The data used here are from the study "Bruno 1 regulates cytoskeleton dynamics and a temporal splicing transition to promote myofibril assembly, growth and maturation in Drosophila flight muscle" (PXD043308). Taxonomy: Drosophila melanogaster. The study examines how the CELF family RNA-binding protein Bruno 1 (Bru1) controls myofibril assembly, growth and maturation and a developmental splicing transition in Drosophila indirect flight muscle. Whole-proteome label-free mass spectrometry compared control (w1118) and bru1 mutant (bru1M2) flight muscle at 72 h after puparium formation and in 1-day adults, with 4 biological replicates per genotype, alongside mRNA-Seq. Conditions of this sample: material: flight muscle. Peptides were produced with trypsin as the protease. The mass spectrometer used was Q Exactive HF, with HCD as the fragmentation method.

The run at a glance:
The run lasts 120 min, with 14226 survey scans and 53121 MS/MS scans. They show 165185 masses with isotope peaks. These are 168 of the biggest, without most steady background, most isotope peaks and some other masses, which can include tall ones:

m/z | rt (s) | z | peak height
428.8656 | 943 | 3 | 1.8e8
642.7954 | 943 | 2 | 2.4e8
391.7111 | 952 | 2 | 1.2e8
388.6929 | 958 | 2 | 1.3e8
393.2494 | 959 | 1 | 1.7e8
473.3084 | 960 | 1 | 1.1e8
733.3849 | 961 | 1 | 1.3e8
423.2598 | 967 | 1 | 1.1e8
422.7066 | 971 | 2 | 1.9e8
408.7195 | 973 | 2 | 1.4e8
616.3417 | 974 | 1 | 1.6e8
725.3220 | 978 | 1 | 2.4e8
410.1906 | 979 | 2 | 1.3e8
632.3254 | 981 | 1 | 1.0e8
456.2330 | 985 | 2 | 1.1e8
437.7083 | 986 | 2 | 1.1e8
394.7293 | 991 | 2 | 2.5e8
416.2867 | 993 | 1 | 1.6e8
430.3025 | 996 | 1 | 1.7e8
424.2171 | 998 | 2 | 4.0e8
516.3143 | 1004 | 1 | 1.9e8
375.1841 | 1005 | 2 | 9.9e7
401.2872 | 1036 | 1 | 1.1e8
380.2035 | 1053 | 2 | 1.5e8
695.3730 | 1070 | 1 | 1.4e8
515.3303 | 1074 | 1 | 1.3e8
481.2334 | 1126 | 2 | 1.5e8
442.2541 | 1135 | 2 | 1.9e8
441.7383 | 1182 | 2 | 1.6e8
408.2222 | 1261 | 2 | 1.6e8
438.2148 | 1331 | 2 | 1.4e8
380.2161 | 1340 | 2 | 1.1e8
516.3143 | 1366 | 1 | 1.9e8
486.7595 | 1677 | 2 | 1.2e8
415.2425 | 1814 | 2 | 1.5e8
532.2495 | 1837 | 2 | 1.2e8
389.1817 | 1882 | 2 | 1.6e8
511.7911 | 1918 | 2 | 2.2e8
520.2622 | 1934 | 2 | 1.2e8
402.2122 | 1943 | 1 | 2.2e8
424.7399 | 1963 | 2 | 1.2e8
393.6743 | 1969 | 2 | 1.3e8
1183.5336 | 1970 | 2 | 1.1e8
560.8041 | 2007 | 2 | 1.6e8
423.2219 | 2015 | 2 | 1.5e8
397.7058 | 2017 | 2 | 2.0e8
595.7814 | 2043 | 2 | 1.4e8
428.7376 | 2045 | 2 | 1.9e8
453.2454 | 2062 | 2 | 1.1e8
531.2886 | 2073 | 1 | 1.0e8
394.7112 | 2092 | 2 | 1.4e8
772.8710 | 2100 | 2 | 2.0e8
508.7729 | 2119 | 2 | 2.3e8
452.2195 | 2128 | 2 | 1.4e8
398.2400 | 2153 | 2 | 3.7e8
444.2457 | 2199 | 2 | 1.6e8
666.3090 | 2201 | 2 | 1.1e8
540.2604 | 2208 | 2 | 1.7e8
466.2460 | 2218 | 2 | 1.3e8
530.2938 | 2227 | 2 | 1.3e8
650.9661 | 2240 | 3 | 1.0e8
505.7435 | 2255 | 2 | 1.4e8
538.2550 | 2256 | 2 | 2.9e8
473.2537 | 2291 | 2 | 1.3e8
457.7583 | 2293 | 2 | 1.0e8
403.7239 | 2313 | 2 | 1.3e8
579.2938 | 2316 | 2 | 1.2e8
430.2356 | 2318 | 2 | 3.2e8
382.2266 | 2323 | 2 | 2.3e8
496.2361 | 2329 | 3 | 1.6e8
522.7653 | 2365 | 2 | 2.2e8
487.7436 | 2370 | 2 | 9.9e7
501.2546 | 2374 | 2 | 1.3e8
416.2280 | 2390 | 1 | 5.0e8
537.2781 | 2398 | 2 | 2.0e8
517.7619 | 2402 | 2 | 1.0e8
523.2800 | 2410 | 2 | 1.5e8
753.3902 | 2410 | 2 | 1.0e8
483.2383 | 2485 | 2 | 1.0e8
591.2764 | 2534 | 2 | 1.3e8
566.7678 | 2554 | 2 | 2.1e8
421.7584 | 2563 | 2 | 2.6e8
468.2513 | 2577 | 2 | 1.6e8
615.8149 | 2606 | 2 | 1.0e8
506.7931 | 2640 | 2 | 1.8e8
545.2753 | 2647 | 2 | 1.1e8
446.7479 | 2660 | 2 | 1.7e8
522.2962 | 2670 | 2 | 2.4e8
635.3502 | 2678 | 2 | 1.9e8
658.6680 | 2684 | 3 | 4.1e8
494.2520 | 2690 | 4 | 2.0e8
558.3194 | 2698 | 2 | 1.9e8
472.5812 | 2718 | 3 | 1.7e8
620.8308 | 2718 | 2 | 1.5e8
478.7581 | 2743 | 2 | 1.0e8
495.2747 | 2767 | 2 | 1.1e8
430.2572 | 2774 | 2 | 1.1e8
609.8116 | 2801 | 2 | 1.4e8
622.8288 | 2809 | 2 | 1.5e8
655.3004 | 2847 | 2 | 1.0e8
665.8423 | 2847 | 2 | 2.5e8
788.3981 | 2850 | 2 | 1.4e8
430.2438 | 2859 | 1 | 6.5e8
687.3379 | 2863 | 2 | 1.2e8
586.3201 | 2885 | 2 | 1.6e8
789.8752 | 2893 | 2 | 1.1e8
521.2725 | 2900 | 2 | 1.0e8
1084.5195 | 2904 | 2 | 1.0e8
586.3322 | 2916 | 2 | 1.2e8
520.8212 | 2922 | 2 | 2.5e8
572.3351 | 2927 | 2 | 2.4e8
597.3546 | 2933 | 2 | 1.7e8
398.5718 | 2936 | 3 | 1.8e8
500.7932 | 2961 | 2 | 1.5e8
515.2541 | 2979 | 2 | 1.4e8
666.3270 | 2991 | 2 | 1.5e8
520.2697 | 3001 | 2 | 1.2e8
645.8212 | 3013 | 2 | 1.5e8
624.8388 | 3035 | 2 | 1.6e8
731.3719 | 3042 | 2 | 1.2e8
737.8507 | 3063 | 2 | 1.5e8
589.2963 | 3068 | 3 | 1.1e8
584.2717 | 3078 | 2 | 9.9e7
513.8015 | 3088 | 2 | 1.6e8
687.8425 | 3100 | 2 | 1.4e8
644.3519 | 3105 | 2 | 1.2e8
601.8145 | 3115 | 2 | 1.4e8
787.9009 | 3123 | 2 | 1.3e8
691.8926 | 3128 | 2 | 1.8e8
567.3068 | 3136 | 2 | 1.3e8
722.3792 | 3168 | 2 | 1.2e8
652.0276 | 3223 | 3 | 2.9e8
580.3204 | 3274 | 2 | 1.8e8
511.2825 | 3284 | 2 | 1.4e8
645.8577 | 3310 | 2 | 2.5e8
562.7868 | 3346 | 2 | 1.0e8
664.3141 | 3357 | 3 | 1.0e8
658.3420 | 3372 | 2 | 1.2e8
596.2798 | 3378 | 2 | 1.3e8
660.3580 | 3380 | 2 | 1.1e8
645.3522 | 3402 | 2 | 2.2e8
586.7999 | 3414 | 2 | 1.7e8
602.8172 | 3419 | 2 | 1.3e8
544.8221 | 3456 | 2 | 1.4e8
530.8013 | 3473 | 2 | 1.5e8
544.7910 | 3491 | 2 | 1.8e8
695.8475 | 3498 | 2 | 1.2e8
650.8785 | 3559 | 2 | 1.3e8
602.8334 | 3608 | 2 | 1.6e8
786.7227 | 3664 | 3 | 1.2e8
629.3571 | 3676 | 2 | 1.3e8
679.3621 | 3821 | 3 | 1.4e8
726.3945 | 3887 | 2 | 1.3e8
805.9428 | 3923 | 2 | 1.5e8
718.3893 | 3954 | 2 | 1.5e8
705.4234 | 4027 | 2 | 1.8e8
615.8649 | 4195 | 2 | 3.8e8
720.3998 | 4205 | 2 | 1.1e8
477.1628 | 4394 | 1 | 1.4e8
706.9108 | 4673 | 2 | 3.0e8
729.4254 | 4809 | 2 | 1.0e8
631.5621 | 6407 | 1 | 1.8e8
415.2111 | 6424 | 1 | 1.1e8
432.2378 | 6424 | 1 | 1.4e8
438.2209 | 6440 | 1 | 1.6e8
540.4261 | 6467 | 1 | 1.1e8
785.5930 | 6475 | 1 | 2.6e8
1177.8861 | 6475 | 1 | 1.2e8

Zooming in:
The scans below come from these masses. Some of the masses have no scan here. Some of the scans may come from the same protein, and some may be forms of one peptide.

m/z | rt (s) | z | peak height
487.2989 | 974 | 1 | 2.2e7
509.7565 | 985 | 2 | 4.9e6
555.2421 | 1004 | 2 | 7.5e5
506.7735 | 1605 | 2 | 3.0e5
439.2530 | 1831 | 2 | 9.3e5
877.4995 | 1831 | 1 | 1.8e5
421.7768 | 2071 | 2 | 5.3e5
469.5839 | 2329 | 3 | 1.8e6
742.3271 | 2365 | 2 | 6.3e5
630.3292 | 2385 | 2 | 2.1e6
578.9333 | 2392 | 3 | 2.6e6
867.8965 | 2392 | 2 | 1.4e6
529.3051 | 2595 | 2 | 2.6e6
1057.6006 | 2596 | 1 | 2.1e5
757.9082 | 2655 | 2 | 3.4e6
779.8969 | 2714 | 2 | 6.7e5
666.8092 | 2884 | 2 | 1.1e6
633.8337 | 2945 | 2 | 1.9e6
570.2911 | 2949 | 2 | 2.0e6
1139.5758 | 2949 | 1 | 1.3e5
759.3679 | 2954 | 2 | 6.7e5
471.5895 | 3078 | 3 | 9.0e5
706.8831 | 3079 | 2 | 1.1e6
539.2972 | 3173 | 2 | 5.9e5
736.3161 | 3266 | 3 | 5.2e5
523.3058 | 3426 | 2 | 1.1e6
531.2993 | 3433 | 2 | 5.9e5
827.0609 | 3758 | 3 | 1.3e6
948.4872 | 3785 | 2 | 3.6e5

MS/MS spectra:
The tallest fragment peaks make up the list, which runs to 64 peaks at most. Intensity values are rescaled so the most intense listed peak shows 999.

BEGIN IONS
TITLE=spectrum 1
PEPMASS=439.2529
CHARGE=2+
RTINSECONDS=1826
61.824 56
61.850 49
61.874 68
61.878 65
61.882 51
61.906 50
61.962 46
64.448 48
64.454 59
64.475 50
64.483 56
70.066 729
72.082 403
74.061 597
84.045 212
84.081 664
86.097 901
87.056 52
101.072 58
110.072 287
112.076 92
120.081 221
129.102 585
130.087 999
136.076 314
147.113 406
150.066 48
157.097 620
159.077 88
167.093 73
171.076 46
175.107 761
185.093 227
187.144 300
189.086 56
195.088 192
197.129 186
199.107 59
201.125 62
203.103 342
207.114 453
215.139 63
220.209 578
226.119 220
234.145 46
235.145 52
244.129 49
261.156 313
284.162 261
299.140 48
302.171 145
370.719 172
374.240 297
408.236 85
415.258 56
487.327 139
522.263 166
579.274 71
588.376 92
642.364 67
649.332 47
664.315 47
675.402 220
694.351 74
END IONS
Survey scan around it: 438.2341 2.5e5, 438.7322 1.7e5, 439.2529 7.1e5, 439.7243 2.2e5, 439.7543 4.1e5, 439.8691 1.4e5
Call: TTSTILNK
Confidence: confident
Interpreted peaks: a1 = 74.061; immonium K-17 = 84.081; immonium L/I = 86.097; immonium N = 87.056; y1-18 = 129.102; y1-17 = 130.087; y1 = 147.113; a2 = 175.107; b2-18 = 185.093; b2 = 203.103; y2-17 = 244.129; y2 = 261.156; int. STI-18 = 284.162; int. STI = 302.171; y3 = 374.240; int. STIL = 415.258; y4 = 487.327; y5 = 588.376; y6 = 675.402

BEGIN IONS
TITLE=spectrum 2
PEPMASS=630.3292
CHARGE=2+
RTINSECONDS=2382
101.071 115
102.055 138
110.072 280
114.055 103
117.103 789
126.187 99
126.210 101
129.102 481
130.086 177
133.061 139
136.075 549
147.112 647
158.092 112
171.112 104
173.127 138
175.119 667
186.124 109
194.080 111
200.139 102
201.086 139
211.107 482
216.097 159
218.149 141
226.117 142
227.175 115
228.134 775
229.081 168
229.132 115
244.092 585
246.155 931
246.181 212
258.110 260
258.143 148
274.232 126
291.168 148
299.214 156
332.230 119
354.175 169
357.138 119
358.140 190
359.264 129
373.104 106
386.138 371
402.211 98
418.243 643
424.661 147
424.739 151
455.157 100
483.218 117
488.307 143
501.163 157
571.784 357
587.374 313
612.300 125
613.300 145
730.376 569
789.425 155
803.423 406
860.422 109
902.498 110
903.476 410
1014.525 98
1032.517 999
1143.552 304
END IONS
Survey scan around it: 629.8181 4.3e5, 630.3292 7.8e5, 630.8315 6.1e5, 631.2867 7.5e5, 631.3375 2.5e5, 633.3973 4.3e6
Call: VQENSDVEIVK
Confidence: confident
Interpreted peaks: immonium Q = 101.071; immonium E = 102.055; y1-18 = 129.102; y1-17 = 130.086; y1 = 147.112; a2 = 200.139; b2-17 = 211.107; b2 = 228.134; y2 = 246.181; y3 = 359.264; y4 = 488.307; y10-18^2+ = 571.784; y5 = 587.374; y7 = 789.425; y8 = 903.476; y9 = 1032.517; y10-17 = 1143.552

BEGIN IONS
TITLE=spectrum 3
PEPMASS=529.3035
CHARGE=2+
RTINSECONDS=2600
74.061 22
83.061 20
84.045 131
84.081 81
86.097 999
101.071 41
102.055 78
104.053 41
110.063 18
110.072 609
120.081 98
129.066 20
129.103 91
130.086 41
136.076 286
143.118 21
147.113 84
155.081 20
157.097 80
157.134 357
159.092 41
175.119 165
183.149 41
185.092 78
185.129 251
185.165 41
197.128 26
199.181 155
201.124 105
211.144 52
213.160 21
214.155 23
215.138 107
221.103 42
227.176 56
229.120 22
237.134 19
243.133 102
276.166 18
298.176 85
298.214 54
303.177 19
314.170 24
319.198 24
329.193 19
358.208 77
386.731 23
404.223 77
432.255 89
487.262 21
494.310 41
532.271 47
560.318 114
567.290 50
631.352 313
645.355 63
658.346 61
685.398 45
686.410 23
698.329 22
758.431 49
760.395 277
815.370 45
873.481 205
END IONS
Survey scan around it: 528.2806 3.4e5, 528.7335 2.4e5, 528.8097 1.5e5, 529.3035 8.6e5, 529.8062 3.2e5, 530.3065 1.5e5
Call: ALLEAQSVAR
Confidence: confident
Interpreted peaks: immonium E-18 = 84.045; immonium L/I = 86.097; immonium Q = 101.071; immonium E = 102.055; a2 = 157.134; y1 = 175.119; b2 = 185.129; int. LL-28 = 199.181; int. LE-28 = 215.138; int. LL = 227.176; int. LE = 243.133; b3 = 298.214; int. LEA = 314.170; y4 = 432.255; y5 = 560.318; y6 = 631.352; y7 = 760.395; y8 = 873.481

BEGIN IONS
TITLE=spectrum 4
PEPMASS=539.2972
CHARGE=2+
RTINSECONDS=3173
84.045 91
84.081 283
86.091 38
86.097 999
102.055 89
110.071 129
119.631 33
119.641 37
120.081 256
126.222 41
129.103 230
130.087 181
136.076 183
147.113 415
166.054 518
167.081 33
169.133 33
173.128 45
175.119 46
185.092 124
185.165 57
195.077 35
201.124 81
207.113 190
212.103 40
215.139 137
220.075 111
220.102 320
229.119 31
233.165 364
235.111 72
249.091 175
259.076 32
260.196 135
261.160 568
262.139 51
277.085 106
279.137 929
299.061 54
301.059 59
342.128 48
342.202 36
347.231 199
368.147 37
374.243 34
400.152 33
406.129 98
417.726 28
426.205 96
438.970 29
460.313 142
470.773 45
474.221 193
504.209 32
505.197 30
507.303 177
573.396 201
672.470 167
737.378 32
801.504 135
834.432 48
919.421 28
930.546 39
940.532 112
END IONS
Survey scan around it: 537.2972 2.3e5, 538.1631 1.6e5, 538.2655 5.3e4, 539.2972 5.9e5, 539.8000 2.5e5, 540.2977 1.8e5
Call: M(+15.99)EEVILSLK
Confidence: confident
Interpreted peaks: immonium E-18 = 84.045; immonium K-17 = 84.081; immonium L/I = 86.097; immonium E = 102.055; y1-18 = 129.103; y1-17 = 130.087; y1 = 147.113; a2 = 249.091; b2-18 = 259.076; y2 = 260.196; b2 = 277.085; b3-64 = 342.128; int. EVI = 342.202; y3 = 347.231; b3 = 406.129; y4 = 460.313; b4 = 505.197; y5 = 573.396; y6 = 672.470; y7 = 801.504; y8 = 930.546

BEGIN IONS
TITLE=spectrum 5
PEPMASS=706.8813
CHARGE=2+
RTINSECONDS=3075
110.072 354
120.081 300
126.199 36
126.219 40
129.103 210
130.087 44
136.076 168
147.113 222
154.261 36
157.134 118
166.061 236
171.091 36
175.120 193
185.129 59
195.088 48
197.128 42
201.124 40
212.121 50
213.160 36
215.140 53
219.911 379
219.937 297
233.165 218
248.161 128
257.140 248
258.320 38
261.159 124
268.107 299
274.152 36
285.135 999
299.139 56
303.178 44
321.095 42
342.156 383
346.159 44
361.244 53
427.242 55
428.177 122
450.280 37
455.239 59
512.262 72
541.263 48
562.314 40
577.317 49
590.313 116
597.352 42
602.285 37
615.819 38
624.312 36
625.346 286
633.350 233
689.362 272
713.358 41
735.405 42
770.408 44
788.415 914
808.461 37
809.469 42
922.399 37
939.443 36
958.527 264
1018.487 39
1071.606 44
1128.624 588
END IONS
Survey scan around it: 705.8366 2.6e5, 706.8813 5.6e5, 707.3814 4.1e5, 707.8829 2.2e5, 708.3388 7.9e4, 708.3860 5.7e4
Call: FHGLGIPNSELTK
Confidence: confident
Interpreted peaks: immonium H = 110.072; immonium F = 120.081; y1-18 = 129.103; y1-17 = 130.087; y1 = 147.113; int. HG = 195.088; int. LT-18 = 197.128; int. LT = 215.140; y2 = 248.161; a2 = 257.140; b2 = 285.135; b3 = 342.156; y3 = 361.244; int. PNSE = 428.177; b4 = 455.239; b5 = 512.262; int. PNSEL = 541.263; y5 = 577.317; a6 = 597.352; b6 = 625.346; y12^2+ = 633.350; y7-18 = 770.408; y7 = 788.415; y9 = 958.527; y10 = 1071.606; y11 = 1128.624

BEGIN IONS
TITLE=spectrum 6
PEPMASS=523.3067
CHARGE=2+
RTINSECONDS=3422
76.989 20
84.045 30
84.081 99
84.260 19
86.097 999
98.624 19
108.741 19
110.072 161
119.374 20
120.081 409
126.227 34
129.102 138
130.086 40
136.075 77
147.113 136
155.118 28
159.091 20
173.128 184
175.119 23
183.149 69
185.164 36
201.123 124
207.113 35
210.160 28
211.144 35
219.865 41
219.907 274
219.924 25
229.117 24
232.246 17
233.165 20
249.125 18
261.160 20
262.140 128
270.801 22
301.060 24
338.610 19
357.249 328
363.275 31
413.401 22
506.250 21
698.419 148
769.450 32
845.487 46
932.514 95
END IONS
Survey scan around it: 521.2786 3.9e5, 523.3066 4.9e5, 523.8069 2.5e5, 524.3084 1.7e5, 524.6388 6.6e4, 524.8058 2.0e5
Call: ISFGNGLPLK
Confidence: confident
Interpreted peaks: immonium K-17 = 84.081; immonium L/I = 86.097; immonium F = 120.081; y1-18 = 129.102; y1-17 = 130.086; y1 = 147.113; a2 = 173.128; int. LP-28 = 183.149; b2 = 201.123; int. LP = 211.144; y3 = 357.249; y7 = 698.419; y8 = 845.487; y9 = 932.514

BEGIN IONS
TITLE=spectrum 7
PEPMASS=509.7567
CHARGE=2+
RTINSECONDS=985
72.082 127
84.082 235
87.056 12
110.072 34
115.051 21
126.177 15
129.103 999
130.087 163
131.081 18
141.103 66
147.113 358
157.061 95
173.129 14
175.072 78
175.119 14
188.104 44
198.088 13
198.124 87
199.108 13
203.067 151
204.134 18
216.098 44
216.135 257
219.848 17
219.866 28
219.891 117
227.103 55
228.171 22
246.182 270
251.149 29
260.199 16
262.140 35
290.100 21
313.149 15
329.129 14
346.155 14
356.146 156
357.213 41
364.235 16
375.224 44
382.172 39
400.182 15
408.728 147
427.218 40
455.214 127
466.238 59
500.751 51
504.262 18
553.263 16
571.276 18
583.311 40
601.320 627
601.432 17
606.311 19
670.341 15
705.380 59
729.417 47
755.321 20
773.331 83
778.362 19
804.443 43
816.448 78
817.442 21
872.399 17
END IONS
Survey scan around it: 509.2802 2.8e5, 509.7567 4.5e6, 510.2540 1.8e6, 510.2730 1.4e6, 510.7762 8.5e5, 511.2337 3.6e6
Call: SDSKPEEVK
Confidence: confident
Interpreted peaks: immonium V = 72.082; immonium K-17 = 84.082; y1-18 = 129.103; y1-17 = 130.087; y1 = 147.113; a2 = 175.072; int. SK-18 = 198.124; int. PE-28 = 199.108; b2 = 203.067; int. SK = 216.135; int. PE = 227.103; y2-18 = 228.171; y2 = 246.182; b3 = 290.100; int. PEE = 356.146; y3-18 = 357.213; y3 = 375.224; b4-18 = 400.182; y7^2+ = 408.728; int. PEEV = 455.214; y8^2+ = 466.238; precursor-18^2+ = 500.751; y4 = 504.262; y5-18 = 583.311; y5 = 601.320; y6 = 729.417; b7-18 = 755.321; b7 = 773.331; y7 = 816.448; b8 = 872.399

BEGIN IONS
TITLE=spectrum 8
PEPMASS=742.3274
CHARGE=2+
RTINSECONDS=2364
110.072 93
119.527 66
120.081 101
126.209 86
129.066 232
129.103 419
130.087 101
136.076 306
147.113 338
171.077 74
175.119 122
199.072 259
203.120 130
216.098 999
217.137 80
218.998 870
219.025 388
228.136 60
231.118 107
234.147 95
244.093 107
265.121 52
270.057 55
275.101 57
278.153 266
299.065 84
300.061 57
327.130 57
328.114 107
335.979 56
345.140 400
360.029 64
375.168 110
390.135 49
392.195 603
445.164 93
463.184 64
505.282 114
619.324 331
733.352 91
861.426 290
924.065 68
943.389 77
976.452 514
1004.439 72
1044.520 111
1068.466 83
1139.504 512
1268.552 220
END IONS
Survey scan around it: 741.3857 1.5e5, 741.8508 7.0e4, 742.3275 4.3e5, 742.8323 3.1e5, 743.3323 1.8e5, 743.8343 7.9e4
Call: TNEYDNQNINMK
Confidence: confident
Interpreted peaks: y1-18 = 129.103; y1-17 = 130.087; immonium Y = 136.076; y1 = 147.113; b2-17 = 199.072; b2 = 216.098; int. NI = 228.136; int. NE = 244.093; y2 = 278.153; b3-18 = 327.130; b3-17 = 328.114; b3 = 345.140; y3-17 = 375.168; y3 = 392.195; y4 = 505.282; y5 = 619.324; y7 = 861.426; y8 = 976.452; y10 = 1268.552

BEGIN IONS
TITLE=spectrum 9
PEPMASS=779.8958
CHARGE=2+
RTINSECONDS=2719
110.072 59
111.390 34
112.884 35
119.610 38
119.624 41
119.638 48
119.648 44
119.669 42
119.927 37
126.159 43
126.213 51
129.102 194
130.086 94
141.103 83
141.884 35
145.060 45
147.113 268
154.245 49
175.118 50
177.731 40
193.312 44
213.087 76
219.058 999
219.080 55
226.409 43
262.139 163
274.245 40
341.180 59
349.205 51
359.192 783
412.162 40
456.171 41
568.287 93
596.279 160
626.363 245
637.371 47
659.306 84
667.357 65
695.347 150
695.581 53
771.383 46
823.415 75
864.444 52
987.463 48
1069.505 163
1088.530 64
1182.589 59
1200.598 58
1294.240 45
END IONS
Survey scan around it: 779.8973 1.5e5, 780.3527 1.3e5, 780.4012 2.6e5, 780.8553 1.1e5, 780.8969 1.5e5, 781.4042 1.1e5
Call: SGLSNHVQYTLPDK
Confidence: confident
Interpreted peaks: immonium H = 110.072; y1-18 = 129.102; y1-17 = 130.086; b2 = 145.060; y1 = 147.113; int. PD = 213.087; y2 = 262.139; y3-18 = 341.180; y3 = 359.192; a6 = 568.287; b6 = 596.279; b7 = 695.347; precursor-17^2+ = 771.383; y7 = 864.444; b10-18 = 1069.505; b11-18 = 1182.589; b11 = 1200.598

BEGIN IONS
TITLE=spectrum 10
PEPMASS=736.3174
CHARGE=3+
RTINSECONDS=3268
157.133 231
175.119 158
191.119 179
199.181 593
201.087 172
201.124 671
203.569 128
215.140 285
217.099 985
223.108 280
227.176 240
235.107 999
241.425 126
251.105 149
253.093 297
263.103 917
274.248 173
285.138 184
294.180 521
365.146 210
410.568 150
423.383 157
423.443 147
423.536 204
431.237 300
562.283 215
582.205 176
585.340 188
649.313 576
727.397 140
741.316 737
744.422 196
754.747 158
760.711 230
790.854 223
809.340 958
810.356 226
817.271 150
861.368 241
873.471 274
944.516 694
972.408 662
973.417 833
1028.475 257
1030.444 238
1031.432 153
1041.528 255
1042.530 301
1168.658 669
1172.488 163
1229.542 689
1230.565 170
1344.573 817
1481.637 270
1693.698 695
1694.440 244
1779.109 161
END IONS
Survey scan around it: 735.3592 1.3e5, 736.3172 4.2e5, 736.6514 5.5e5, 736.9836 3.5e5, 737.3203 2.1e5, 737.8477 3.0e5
Call: FDSYNVHDGSLYC(+57.02)SMHFK
Confidence: confident
Interpreted peaks: a2 = 235.107; b2 = 263.103; y2 = 294.180; int. SYN = 365.146; y3 = 431.237; y4 = 562.283; y5 = 649.313; y12^2+ = 741.316; y13^2+ = 790.854; y6 = 809.340; y7 = 972.408; y17^2+ = 1030.444; y10 = 1229.542; y11 = 1344.573; y12 = 1481.637

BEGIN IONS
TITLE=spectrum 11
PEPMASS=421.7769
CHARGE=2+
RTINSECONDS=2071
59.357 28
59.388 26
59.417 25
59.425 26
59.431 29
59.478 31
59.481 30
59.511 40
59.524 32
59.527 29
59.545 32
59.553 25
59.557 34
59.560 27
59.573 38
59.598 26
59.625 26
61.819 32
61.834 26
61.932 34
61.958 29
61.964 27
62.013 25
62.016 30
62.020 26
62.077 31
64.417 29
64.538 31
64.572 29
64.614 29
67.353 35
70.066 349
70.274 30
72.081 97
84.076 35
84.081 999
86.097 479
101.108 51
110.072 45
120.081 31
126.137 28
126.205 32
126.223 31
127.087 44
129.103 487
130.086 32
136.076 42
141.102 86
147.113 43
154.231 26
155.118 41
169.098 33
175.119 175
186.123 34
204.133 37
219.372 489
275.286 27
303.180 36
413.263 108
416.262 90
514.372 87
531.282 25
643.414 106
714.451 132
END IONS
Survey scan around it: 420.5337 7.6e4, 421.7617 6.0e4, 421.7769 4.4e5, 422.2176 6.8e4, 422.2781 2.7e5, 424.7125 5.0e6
Call: KAELIIR
Confidence: fairly confident
Interpreted peaks: immonium K-17 = 84.081; immonium L/I = 86.097; a1 = 101.108; y1 = 175.119; precursor-17^2+ = 413.263; y4 = 514.372; y5 = 643.414; y6 = 714.451

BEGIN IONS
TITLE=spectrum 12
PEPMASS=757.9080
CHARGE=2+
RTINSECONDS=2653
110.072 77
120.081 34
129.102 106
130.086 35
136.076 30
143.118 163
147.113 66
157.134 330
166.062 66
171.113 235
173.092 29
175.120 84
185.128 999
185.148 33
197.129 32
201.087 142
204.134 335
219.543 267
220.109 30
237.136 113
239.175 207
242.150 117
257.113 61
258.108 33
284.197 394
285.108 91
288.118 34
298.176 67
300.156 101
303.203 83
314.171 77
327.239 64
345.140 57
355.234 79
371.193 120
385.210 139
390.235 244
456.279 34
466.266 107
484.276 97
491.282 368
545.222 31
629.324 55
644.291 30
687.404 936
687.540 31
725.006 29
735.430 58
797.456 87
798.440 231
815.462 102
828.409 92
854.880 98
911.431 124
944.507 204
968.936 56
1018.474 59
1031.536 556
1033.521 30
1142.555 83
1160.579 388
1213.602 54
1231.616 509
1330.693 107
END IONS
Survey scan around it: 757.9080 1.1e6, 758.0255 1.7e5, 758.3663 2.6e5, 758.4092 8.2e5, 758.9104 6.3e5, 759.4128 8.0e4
Call: LAVAESEQPVTSVGK
Confidence: confident
Interpreted peaks: y1-18 = 129.102; y1-17 = 130.086; int. AV-28 = 143.118; y1 = 147.113; a2 = 157.134; int. AV = 171.113; int. AE-28 = 173.092; b2 = 185.128; int. PV = 197.129; int. AE = 201.087; y2 = 204.134; int. AVA = 242.150; int. EQ = 258.108; b3 = 284.197; int. AES = 288.118; int. PVT = 298.176; int. VAE = 300.156; y3 = 303.203; a4 = 327.239; int. SEQ = 345.140; b4 = 355.234; int. AVAE = 371.193; int. PVTS = 385.210; y4 = 390.235; a5 = 456.279; b5-18 = 466.266; b5 = 484.276; y5 = 491.282; y7 = 687.404; y8-18 = 797.456; y8-17 = 798.440; y8 = 815.462; b8 = 828.409; y9 = 944.507; y10 = 1031.536; y11 = 1160.579; y12-18 = 1213.602; y12 = 1231.616; y13 = 1330.693

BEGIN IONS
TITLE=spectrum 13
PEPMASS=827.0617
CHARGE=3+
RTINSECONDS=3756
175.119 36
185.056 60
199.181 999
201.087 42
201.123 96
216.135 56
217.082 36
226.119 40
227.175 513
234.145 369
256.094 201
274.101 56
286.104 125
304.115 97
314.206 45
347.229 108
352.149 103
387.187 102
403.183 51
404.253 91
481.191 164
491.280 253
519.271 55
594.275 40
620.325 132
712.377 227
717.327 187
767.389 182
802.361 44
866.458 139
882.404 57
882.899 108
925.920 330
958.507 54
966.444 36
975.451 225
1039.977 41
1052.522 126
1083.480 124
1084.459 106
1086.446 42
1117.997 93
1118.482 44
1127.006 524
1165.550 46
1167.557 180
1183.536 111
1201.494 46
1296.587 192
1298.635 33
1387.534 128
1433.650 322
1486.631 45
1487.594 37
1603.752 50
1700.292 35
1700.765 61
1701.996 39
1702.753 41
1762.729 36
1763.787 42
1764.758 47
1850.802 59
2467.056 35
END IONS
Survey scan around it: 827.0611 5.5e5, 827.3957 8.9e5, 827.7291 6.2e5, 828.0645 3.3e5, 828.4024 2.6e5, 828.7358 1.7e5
Call: ILSSEVSC(+57.02)GIHEDADVFESGISK
Confidence: confident
Interpreted peaks: a2 = 199.181; int. LS = 201.123; y2-18 = 216.135; int. SE = 217.082; b2 = 227.175; y2 = 234.145; int. ESG-18 = 256.094; int. ESG = 274.101; int. SSE-18 = 286.104; int. SSE = 304.115; b3 = 314.206; y3 = 347.229; int. ESGI = 387.187; int. SSEV = 403.183; y4 = 404.253; y5 = 491.280; y6 = 620.325; y13^2+ = 717.327; y7 = 767.389; y8 = 866.458; y16^2+ = 882.404; y16^2+ iso1 = 882.899; y17^2+ = 925.920; y18-18^2+ = 966.444; y18^2+ = 975.451; y19^2+ = 1039.977; y10 = 1052.522; y20^2+ = 1083.480; y21-18^2+ = 1117.997; y21-17^2+ = 1118.482; y21^2+ = 1127.006; b11-18 = 1165.550; y11 = 1167.557; y22^2+ = 1183.536; y12 = 1296.587; y13 = 1433.650; y15 = 1603.752; y16 = 1763.787; y17 = 1850.802

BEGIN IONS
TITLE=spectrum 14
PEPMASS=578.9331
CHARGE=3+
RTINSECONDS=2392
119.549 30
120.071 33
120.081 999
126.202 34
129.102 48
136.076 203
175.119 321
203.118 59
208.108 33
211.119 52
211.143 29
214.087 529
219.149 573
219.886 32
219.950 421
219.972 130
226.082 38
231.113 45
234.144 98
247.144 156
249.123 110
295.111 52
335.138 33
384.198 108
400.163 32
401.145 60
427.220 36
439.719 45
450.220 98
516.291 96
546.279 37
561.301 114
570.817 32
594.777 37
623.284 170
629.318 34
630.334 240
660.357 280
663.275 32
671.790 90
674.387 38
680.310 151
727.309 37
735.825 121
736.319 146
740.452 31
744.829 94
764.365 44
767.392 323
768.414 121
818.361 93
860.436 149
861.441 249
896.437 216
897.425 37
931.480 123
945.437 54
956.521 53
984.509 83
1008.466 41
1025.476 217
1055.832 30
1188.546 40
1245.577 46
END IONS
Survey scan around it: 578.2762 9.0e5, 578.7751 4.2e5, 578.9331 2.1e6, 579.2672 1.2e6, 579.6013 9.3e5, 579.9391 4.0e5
Call: VFENGYEEHNNNLR
Confidence: confident
Interpreted peaks: immonium F = 120.081; immonium Y = 136.076; y1 = 175.119; a2 = 219.149; b2 = 247.144; int. NGY = 335.138; y6^2+ = 384.198; y7-18^2+ = 439.719; y4 = 516.291; y9^2+ = 594.777; y10^2+ = 623.284; y5 = 630.334; y11-17^2+ = 671.790; y11^2+ = 680.310; y12-18^2+ = 735.825; y12-17^2+ = 736.319; y12^2+ = 744.829; y6 = 767.392; y13^2+ = 818.361; y7 = 896.437; y8-17 = 1008.466; y8 = 1025.476; y9 = 1188.546; y10 = 1245.577

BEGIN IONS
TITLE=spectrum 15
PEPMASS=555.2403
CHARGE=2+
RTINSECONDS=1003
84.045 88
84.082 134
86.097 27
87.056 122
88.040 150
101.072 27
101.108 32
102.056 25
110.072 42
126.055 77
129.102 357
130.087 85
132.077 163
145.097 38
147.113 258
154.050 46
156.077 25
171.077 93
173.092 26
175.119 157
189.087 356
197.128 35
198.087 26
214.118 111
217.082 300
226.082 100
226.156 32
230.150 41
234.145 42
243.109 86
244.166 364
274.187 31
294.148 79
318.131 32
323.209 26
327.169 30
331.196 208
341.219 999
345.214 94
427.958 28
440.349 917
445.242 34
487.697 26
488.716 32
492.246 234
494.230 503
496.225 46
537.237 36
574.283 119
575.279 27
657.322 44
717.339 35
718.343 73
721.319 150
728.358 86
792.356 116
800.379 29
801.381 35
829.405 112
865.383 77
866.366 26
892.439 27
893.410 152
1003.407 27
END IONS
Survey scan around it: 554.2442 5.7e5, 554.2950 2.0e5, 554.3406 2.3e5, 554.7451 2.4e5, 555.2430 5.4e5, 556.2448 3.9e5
Call: SETAM(+15.99)ENPSK
Confidence: fairly confident
Interpreted peaks: immonium E-18 = 84.045; immonium K-17 = 84.082; immonium N = 87.056; immonium K = 101.108; immonium E = 102.056; y1-18 = 129.102; y1-17 = 130.087; y1 = 147.113; a2 = 189.087; b2 = 217.082; y2 = 234.145; b3 = 318.131; y3 = 331.196; y4 = 445.242; y5 = 574.283; y6-64 = 657.322; y6 = 721.319; y7-64 = 728.358; y7 = 792.356; y8-64 = 829.405; y8 = 893.410

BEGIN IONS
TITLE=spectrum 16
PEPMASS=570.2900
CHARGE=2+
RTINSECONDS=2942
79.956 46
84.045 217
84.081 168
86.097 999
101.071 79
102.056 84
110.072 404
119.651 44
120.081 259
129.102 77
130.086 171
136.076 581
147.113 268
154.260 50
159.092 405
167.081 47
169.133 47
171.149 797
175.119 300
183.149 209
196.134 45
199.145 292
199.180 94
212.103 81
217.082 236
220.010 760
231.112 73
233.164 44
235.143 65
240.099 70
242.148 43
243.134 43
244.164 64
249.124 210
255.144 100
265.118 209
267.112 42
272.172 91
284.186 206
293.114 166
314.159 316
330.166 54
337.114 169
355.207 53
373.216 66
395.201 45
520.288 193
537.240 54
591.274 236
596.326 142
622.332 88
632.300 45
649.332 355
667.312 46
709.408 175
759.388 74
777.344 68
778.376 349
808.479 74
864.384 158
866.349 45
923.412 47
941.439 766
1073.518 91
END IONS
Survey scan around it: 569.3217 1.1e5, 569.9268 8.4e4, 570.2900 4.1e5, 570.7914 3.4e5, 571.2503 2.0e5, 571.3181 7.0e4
Call: VVYEEFTPR
Confidence: confident
Interpreted peaks: immonium E-18 = 84.045; immonium E = 102.056; immonium F = 120.081; immonium Y = 136.076; a2 = 171.149; y1 = 175.119; b2 = 199.145; y2-17 = 255.144; y2 = 272.172; y3-18 = 355.207; y3 = 373.216; y4 = 520.288; y5-17 = 632.300; y5 = 649.332; y6 = 778.376; y7 = 941.439

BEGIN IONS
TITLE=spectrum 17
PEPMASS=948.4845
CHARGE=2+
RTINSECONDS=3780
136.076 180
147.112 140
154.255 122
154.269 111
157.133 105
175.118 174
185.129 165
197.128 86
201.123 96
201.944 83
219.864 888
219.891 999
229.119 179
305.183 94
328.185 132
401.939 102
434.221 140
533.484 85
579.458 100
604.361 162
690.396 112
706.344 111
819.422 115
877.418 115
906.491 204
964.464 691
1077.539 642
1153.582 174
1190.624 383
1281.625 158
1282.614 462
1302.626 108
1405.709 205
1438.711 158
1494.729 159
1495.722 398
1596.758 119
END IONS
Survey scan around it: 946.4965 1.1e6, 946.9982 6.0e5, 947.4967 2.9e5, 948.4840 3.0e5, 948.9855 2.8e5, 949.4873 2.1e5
Call: IDVYSQLISNESIESAK
Confidence: confident
Interpreted peaks: immonium Y = 136.076; y1 = 147.112; a2 = 201.123; b2 = 229.119; y3 = 305.183; b3 = 328.185; y4 = 434.221; b6 = 706.344; b7 = 819.422; y8 = 877.418; y9 = 964.464; y10 = 1077.539; y11 = 1190.624; y13 = 1405.709

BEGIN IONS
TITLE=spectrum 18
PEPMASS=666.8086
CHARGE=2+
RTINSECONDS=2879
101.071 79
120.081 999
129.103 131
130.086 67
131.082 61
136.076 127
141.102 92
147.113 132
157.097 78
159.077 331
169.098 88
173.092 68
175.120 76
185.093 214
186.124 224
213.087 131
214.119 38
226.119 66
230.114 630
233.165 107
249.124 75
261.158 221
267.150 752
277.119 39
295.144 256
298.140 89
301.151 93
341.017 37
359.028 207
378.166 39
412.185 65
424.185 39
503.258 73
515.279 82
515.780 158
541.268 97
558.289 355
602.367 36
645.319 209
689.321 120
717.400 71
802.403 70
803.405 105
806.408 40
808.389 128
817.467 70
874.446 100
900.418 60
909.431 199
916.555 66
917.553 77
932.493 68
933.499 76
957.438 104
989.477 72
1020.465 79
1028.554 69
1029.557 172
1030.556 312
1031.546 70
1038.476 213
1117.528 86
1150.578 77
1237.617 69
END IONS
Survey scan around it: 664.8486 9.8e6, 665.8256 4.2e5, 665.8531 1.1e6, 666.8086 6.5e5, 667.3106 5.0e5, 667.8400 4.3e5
Call: FFETYSPAENK
Confidence: confident
Interpreted peaks: immonium F = 120.081; y1-18 = 129.103; y1-17 = 130.086; immonium Y = 136.076; int. PA-28 = 141.102; y1 = 147.113; int. SP-28 = 157.097; int. PA = 169.098; int. SP = 185.093; int. FE-28 = 249.124; y2 = 261.158; a2 = 267.150; int. FE = 277.119; b2 = 295.144; int. PAE = 298.140; int. FET = 378.166; int. PAEN = 412.185; b3 = 424.185; y5-17 = 541.268; y5 = 558.289; y6 = 645.319; y7 = 808.389; y8 = 909.431; y9-18 = 1020.465; y9 = 1038.476

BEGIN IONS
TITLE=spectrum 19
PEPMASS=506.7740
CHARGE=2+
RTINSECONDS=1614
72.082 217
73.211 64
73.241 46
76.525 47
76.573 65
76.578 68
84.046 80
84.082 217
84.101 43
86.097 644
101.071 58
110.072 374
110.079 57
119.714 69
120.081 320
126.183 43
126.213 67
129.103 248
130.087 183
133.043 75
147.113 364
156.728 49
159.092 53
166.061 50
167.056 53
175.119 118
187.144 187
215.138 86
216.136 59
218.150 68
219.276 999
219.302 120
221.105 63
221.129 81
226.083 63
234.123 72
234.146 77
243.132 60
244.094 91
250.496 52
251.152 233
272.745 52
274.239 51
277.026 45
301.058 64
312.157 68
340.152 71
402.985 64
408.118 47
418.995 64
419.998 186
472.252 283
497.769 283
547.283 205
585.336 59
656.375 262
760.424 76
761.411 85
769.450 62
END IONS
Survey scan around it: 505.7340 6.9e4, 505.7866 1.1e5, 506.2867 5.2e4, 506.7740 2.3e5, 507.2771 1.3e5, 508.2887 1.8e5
Call: QDIAITHSK
Confidence: confident
Interpreted peaks: immonium Q-17 = 84.046; immonium K-17 = 84.082; immonium L/I = 86.097; a1 = 101.071; immonium H = 110.072; y1-18 = 129.103; y1-17 = 130.087; y1 = 147.113; y2-18 = 216.136; b2-18 = 226.083; y2 = 234.146; b2 = 244.094; b3-17 = 340.152; y4 = 472.252; precursor-18^2+ = 497.769; y5 = 585.336; y6 = 656.375; y7 = 769.450

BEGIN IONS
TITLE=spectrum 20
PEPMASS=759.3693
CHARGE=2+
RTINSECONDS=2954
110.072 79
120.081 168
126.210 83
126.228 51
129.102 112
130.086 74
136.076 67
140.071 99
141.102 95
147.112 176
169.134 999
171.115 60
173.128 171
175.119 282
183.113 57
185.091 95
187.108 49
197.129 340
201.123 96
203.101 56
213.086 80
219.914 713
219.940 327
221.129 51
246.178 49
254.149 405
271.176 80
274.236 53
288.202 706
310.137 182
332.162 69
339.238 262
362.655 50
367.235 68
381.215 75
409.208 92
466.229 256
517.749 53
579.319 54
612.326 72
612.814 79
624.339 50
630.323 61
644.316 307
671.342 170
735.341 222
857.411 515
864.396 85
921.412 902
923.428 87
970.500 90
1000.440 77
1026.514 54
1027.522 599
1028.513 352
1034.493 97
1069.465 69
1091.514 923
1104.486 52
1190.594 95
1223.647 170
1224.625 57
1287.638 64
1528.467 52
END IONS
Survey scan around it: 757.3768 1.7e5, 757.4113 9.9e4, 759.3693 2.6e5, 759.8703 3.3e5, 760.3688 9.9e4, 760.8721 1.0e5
Call: ETPVGLGEAM(+15.99)NDIR
Confidence: confident
Interpreted peaks: y1 = 175.119; a2 = 203.101; b2-18 = 213.086; int. PVG = 254.149; y2-17 = 271.176; y2 = 288.202; b3-18 = 310.137; int. PVGL = 367.235; b4-18 = 409.208; b5-18 = 466.229; y9^2+ = 517.749; b6-18 = 579.319; y12-64^2+ = 612.326; y12^2+ = 644.316; y6-64 = 671.342; y6 = 735.341; y8-64 = 857.411; y7 = 864.396; y8 = 921.412; y9-64 = 970.500; y10-64 = 1027.522; y9 = 1034.493; y10 = 1091.514; y11 = 1190.594; y12 = 1287.638

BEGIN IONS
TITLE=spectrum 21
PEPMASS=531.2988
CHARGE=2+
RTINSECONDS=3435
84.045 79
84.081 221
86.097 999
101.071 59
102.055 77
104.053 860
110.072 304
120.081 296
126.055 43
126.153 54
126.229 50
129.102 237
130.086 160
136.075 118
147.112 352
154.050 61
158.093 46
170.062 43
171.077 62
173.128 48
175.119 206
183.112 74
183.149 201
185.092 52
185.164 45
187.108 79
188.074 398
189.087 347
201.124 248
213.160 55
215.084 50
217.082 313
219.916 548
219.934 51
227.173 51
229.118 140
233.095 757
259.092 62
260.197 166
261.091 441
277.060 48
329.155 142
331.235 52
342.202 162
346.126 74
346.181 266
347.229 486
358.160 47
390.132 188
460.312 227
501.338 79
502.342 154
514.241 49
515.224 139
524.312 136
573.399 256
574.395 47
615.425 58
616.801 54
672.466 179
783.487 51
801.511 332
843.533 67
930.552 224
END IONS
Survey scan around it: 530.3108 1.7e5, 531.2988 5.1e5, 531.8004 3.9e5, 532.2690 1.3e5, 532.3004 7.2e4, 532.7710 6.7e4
Relative to scan 4, this peptide measures about 16.00 Da lighter. The peaks in common include scan 4's y1, y2, y3, y4, y5, y6, y7 and y8. Shifted by that mass: that scan's b2 to 261.091, b3 to 390.132.
Call: MEEVILSLK
Confidence: confident
Interpreted peaks: immonium E-18 = 84.045; immonium K-17 = 84.081; immonium L/I = 86.097; immonium E = 102.055; immonium M = 104.053; y1-18 = 129.102; y1-17 = 130.086; y1 = 147.112; int. LS-28 = 173.128; int. LS-18 = 183.112; int. VI-28 = 185.164; int. LS = 201.124; int. VI = 213.160; int. IL = 227.173; int. EV = 229.118; a2 = 233.095; int. EE = 259.092; y2 = 260.197; b2 = 261.091; int. EVI = 342.202; y3 = 347.229; int. EEV = 358.160; b3 = 390.132; y4 = 460.312; y5 = 573.399; y6 = 672.466; y7 = 801.511; y8 = 930.552

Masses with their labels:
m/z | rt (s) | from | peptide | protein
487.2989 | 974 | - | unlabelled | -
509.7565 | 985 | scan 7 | SDSKPEEVK | Uncharacterized protein, isoform C (Q59DP3)
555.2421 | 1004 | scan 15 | SETAM(+15.99)ENPSK | Uncharacterized protein, isoform C (Q59DP3)
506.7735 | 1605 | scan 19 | QDIAITHSK | Uncharacterized protein, isoform C (Q59DP3)
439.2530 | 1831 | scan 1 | TTSTILNK | Uncharacterized protein, isoform C (Q59DP3)
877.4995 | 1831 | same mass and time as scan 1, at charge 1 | TTSTILNK | Uncharacterized protein, isoform C (Q59DP3)
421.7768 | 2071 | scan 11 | KAELIIR | Uncharacterized protein, isoform C (Q59DP3)
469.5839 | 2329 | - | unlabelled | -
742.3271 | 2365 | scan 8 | TNEYDNQNINMK | Uncharacterized protein, isoform C (Q59DP3)
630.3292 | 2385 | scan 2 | VQENSDVEIVK | Uncharacterized protein, isoform C (Q59DP3)
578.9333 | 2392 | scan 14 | VFENGYEEHNNNLR | Uncharacterized protein, isoform C (Q59DP3)
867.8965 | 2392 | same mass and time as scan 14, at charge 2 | VFENGYEEHNNNLR | Uncharacterized protein, isoform C (Q59DP3)
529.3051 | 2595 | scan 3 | ALLEAQSVAR | Uncharacterized protein, isoform C (Q59DP3)
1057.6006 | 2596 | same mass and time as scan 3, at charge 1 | ALLEAQSVAR | Uncharacterized protein, isoform C (Q59DP3)
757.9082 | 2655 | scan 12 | LAVAESEQPVTSVGK | Uncharacterized protein, isoform C (Q59DP3)
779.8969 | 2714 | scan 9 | SGLSNHVQYTLPDK | Uncharacterized protein, isoform C (Q59DP3)
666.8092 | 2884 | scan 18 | FFETYSPAENK | Uncharacterized protein, isoform C (Q59DP3)
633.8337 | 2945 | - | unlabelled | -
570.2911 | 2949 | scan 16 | VVYEEFTPR | Uncharacterized protein, isoform C (Q59DP3)
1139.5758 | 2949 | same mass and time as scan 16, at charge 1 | VVYEEFTPR | Uncharacterized protein, isoform C (Q59DP3)
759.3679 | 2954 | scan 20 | ETPVGLGEAM(+15.99)NDIR | Uncharacterized protein, isoform C (Q59DP3)
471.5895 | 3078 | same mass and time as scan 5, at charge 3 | FHGLGIPNSELTK | Uncharacterized protein, isoform C (Q59DP3)
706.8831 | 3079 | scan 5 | FHGLGIPNSELTK | Uncharacterized protein, isoform C (Q59DP3)
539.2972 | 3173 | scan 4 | M(+15.99)EEVILSLK | Uncharacterized protein, isoform C (Q59DP3)
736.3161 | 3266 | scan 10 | FDSYNVHDGSLYC(+57.02)SMHFK | Uncharacterized protein, isoform C (Q59DP3)
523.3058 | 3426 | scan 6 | ISFGNGLPLK | Uncharacterized protein, isoform C (Q59DP3)
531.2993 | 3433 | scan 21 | MEEVILSLK | Uncharacterized protein, isoform C (Q59DP3)
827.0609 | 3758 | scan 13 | ILSSEVSC(+57.02)GIHEDADVFESGISK | Uncharacterized protein, isoform C (Q59DP3)
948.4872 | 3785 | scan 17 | IDVYSQLISNESIESAK | Uncharacterized protein, isoform C (Q59DP3)

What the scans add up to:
- Scans 1, 2, 3, 4, 5, 6, 7, 8, 9, 10, 11, 12, 13, 14, 15, 16, 17, 18, 19, 20 and 21: 20 peptides of Uncharacterized protein, isoform C (CG17467, Q59DP3). These scans cover residues 11-20, 29-40, 76-84, 106-123, 130-145, 181-194, 197-205, 214-226, 254-267, 310-324, 352-374, 389-402, 411-430, 442-452, 494-501, 571-580, 605-621 and 633-642 of its 649 residues.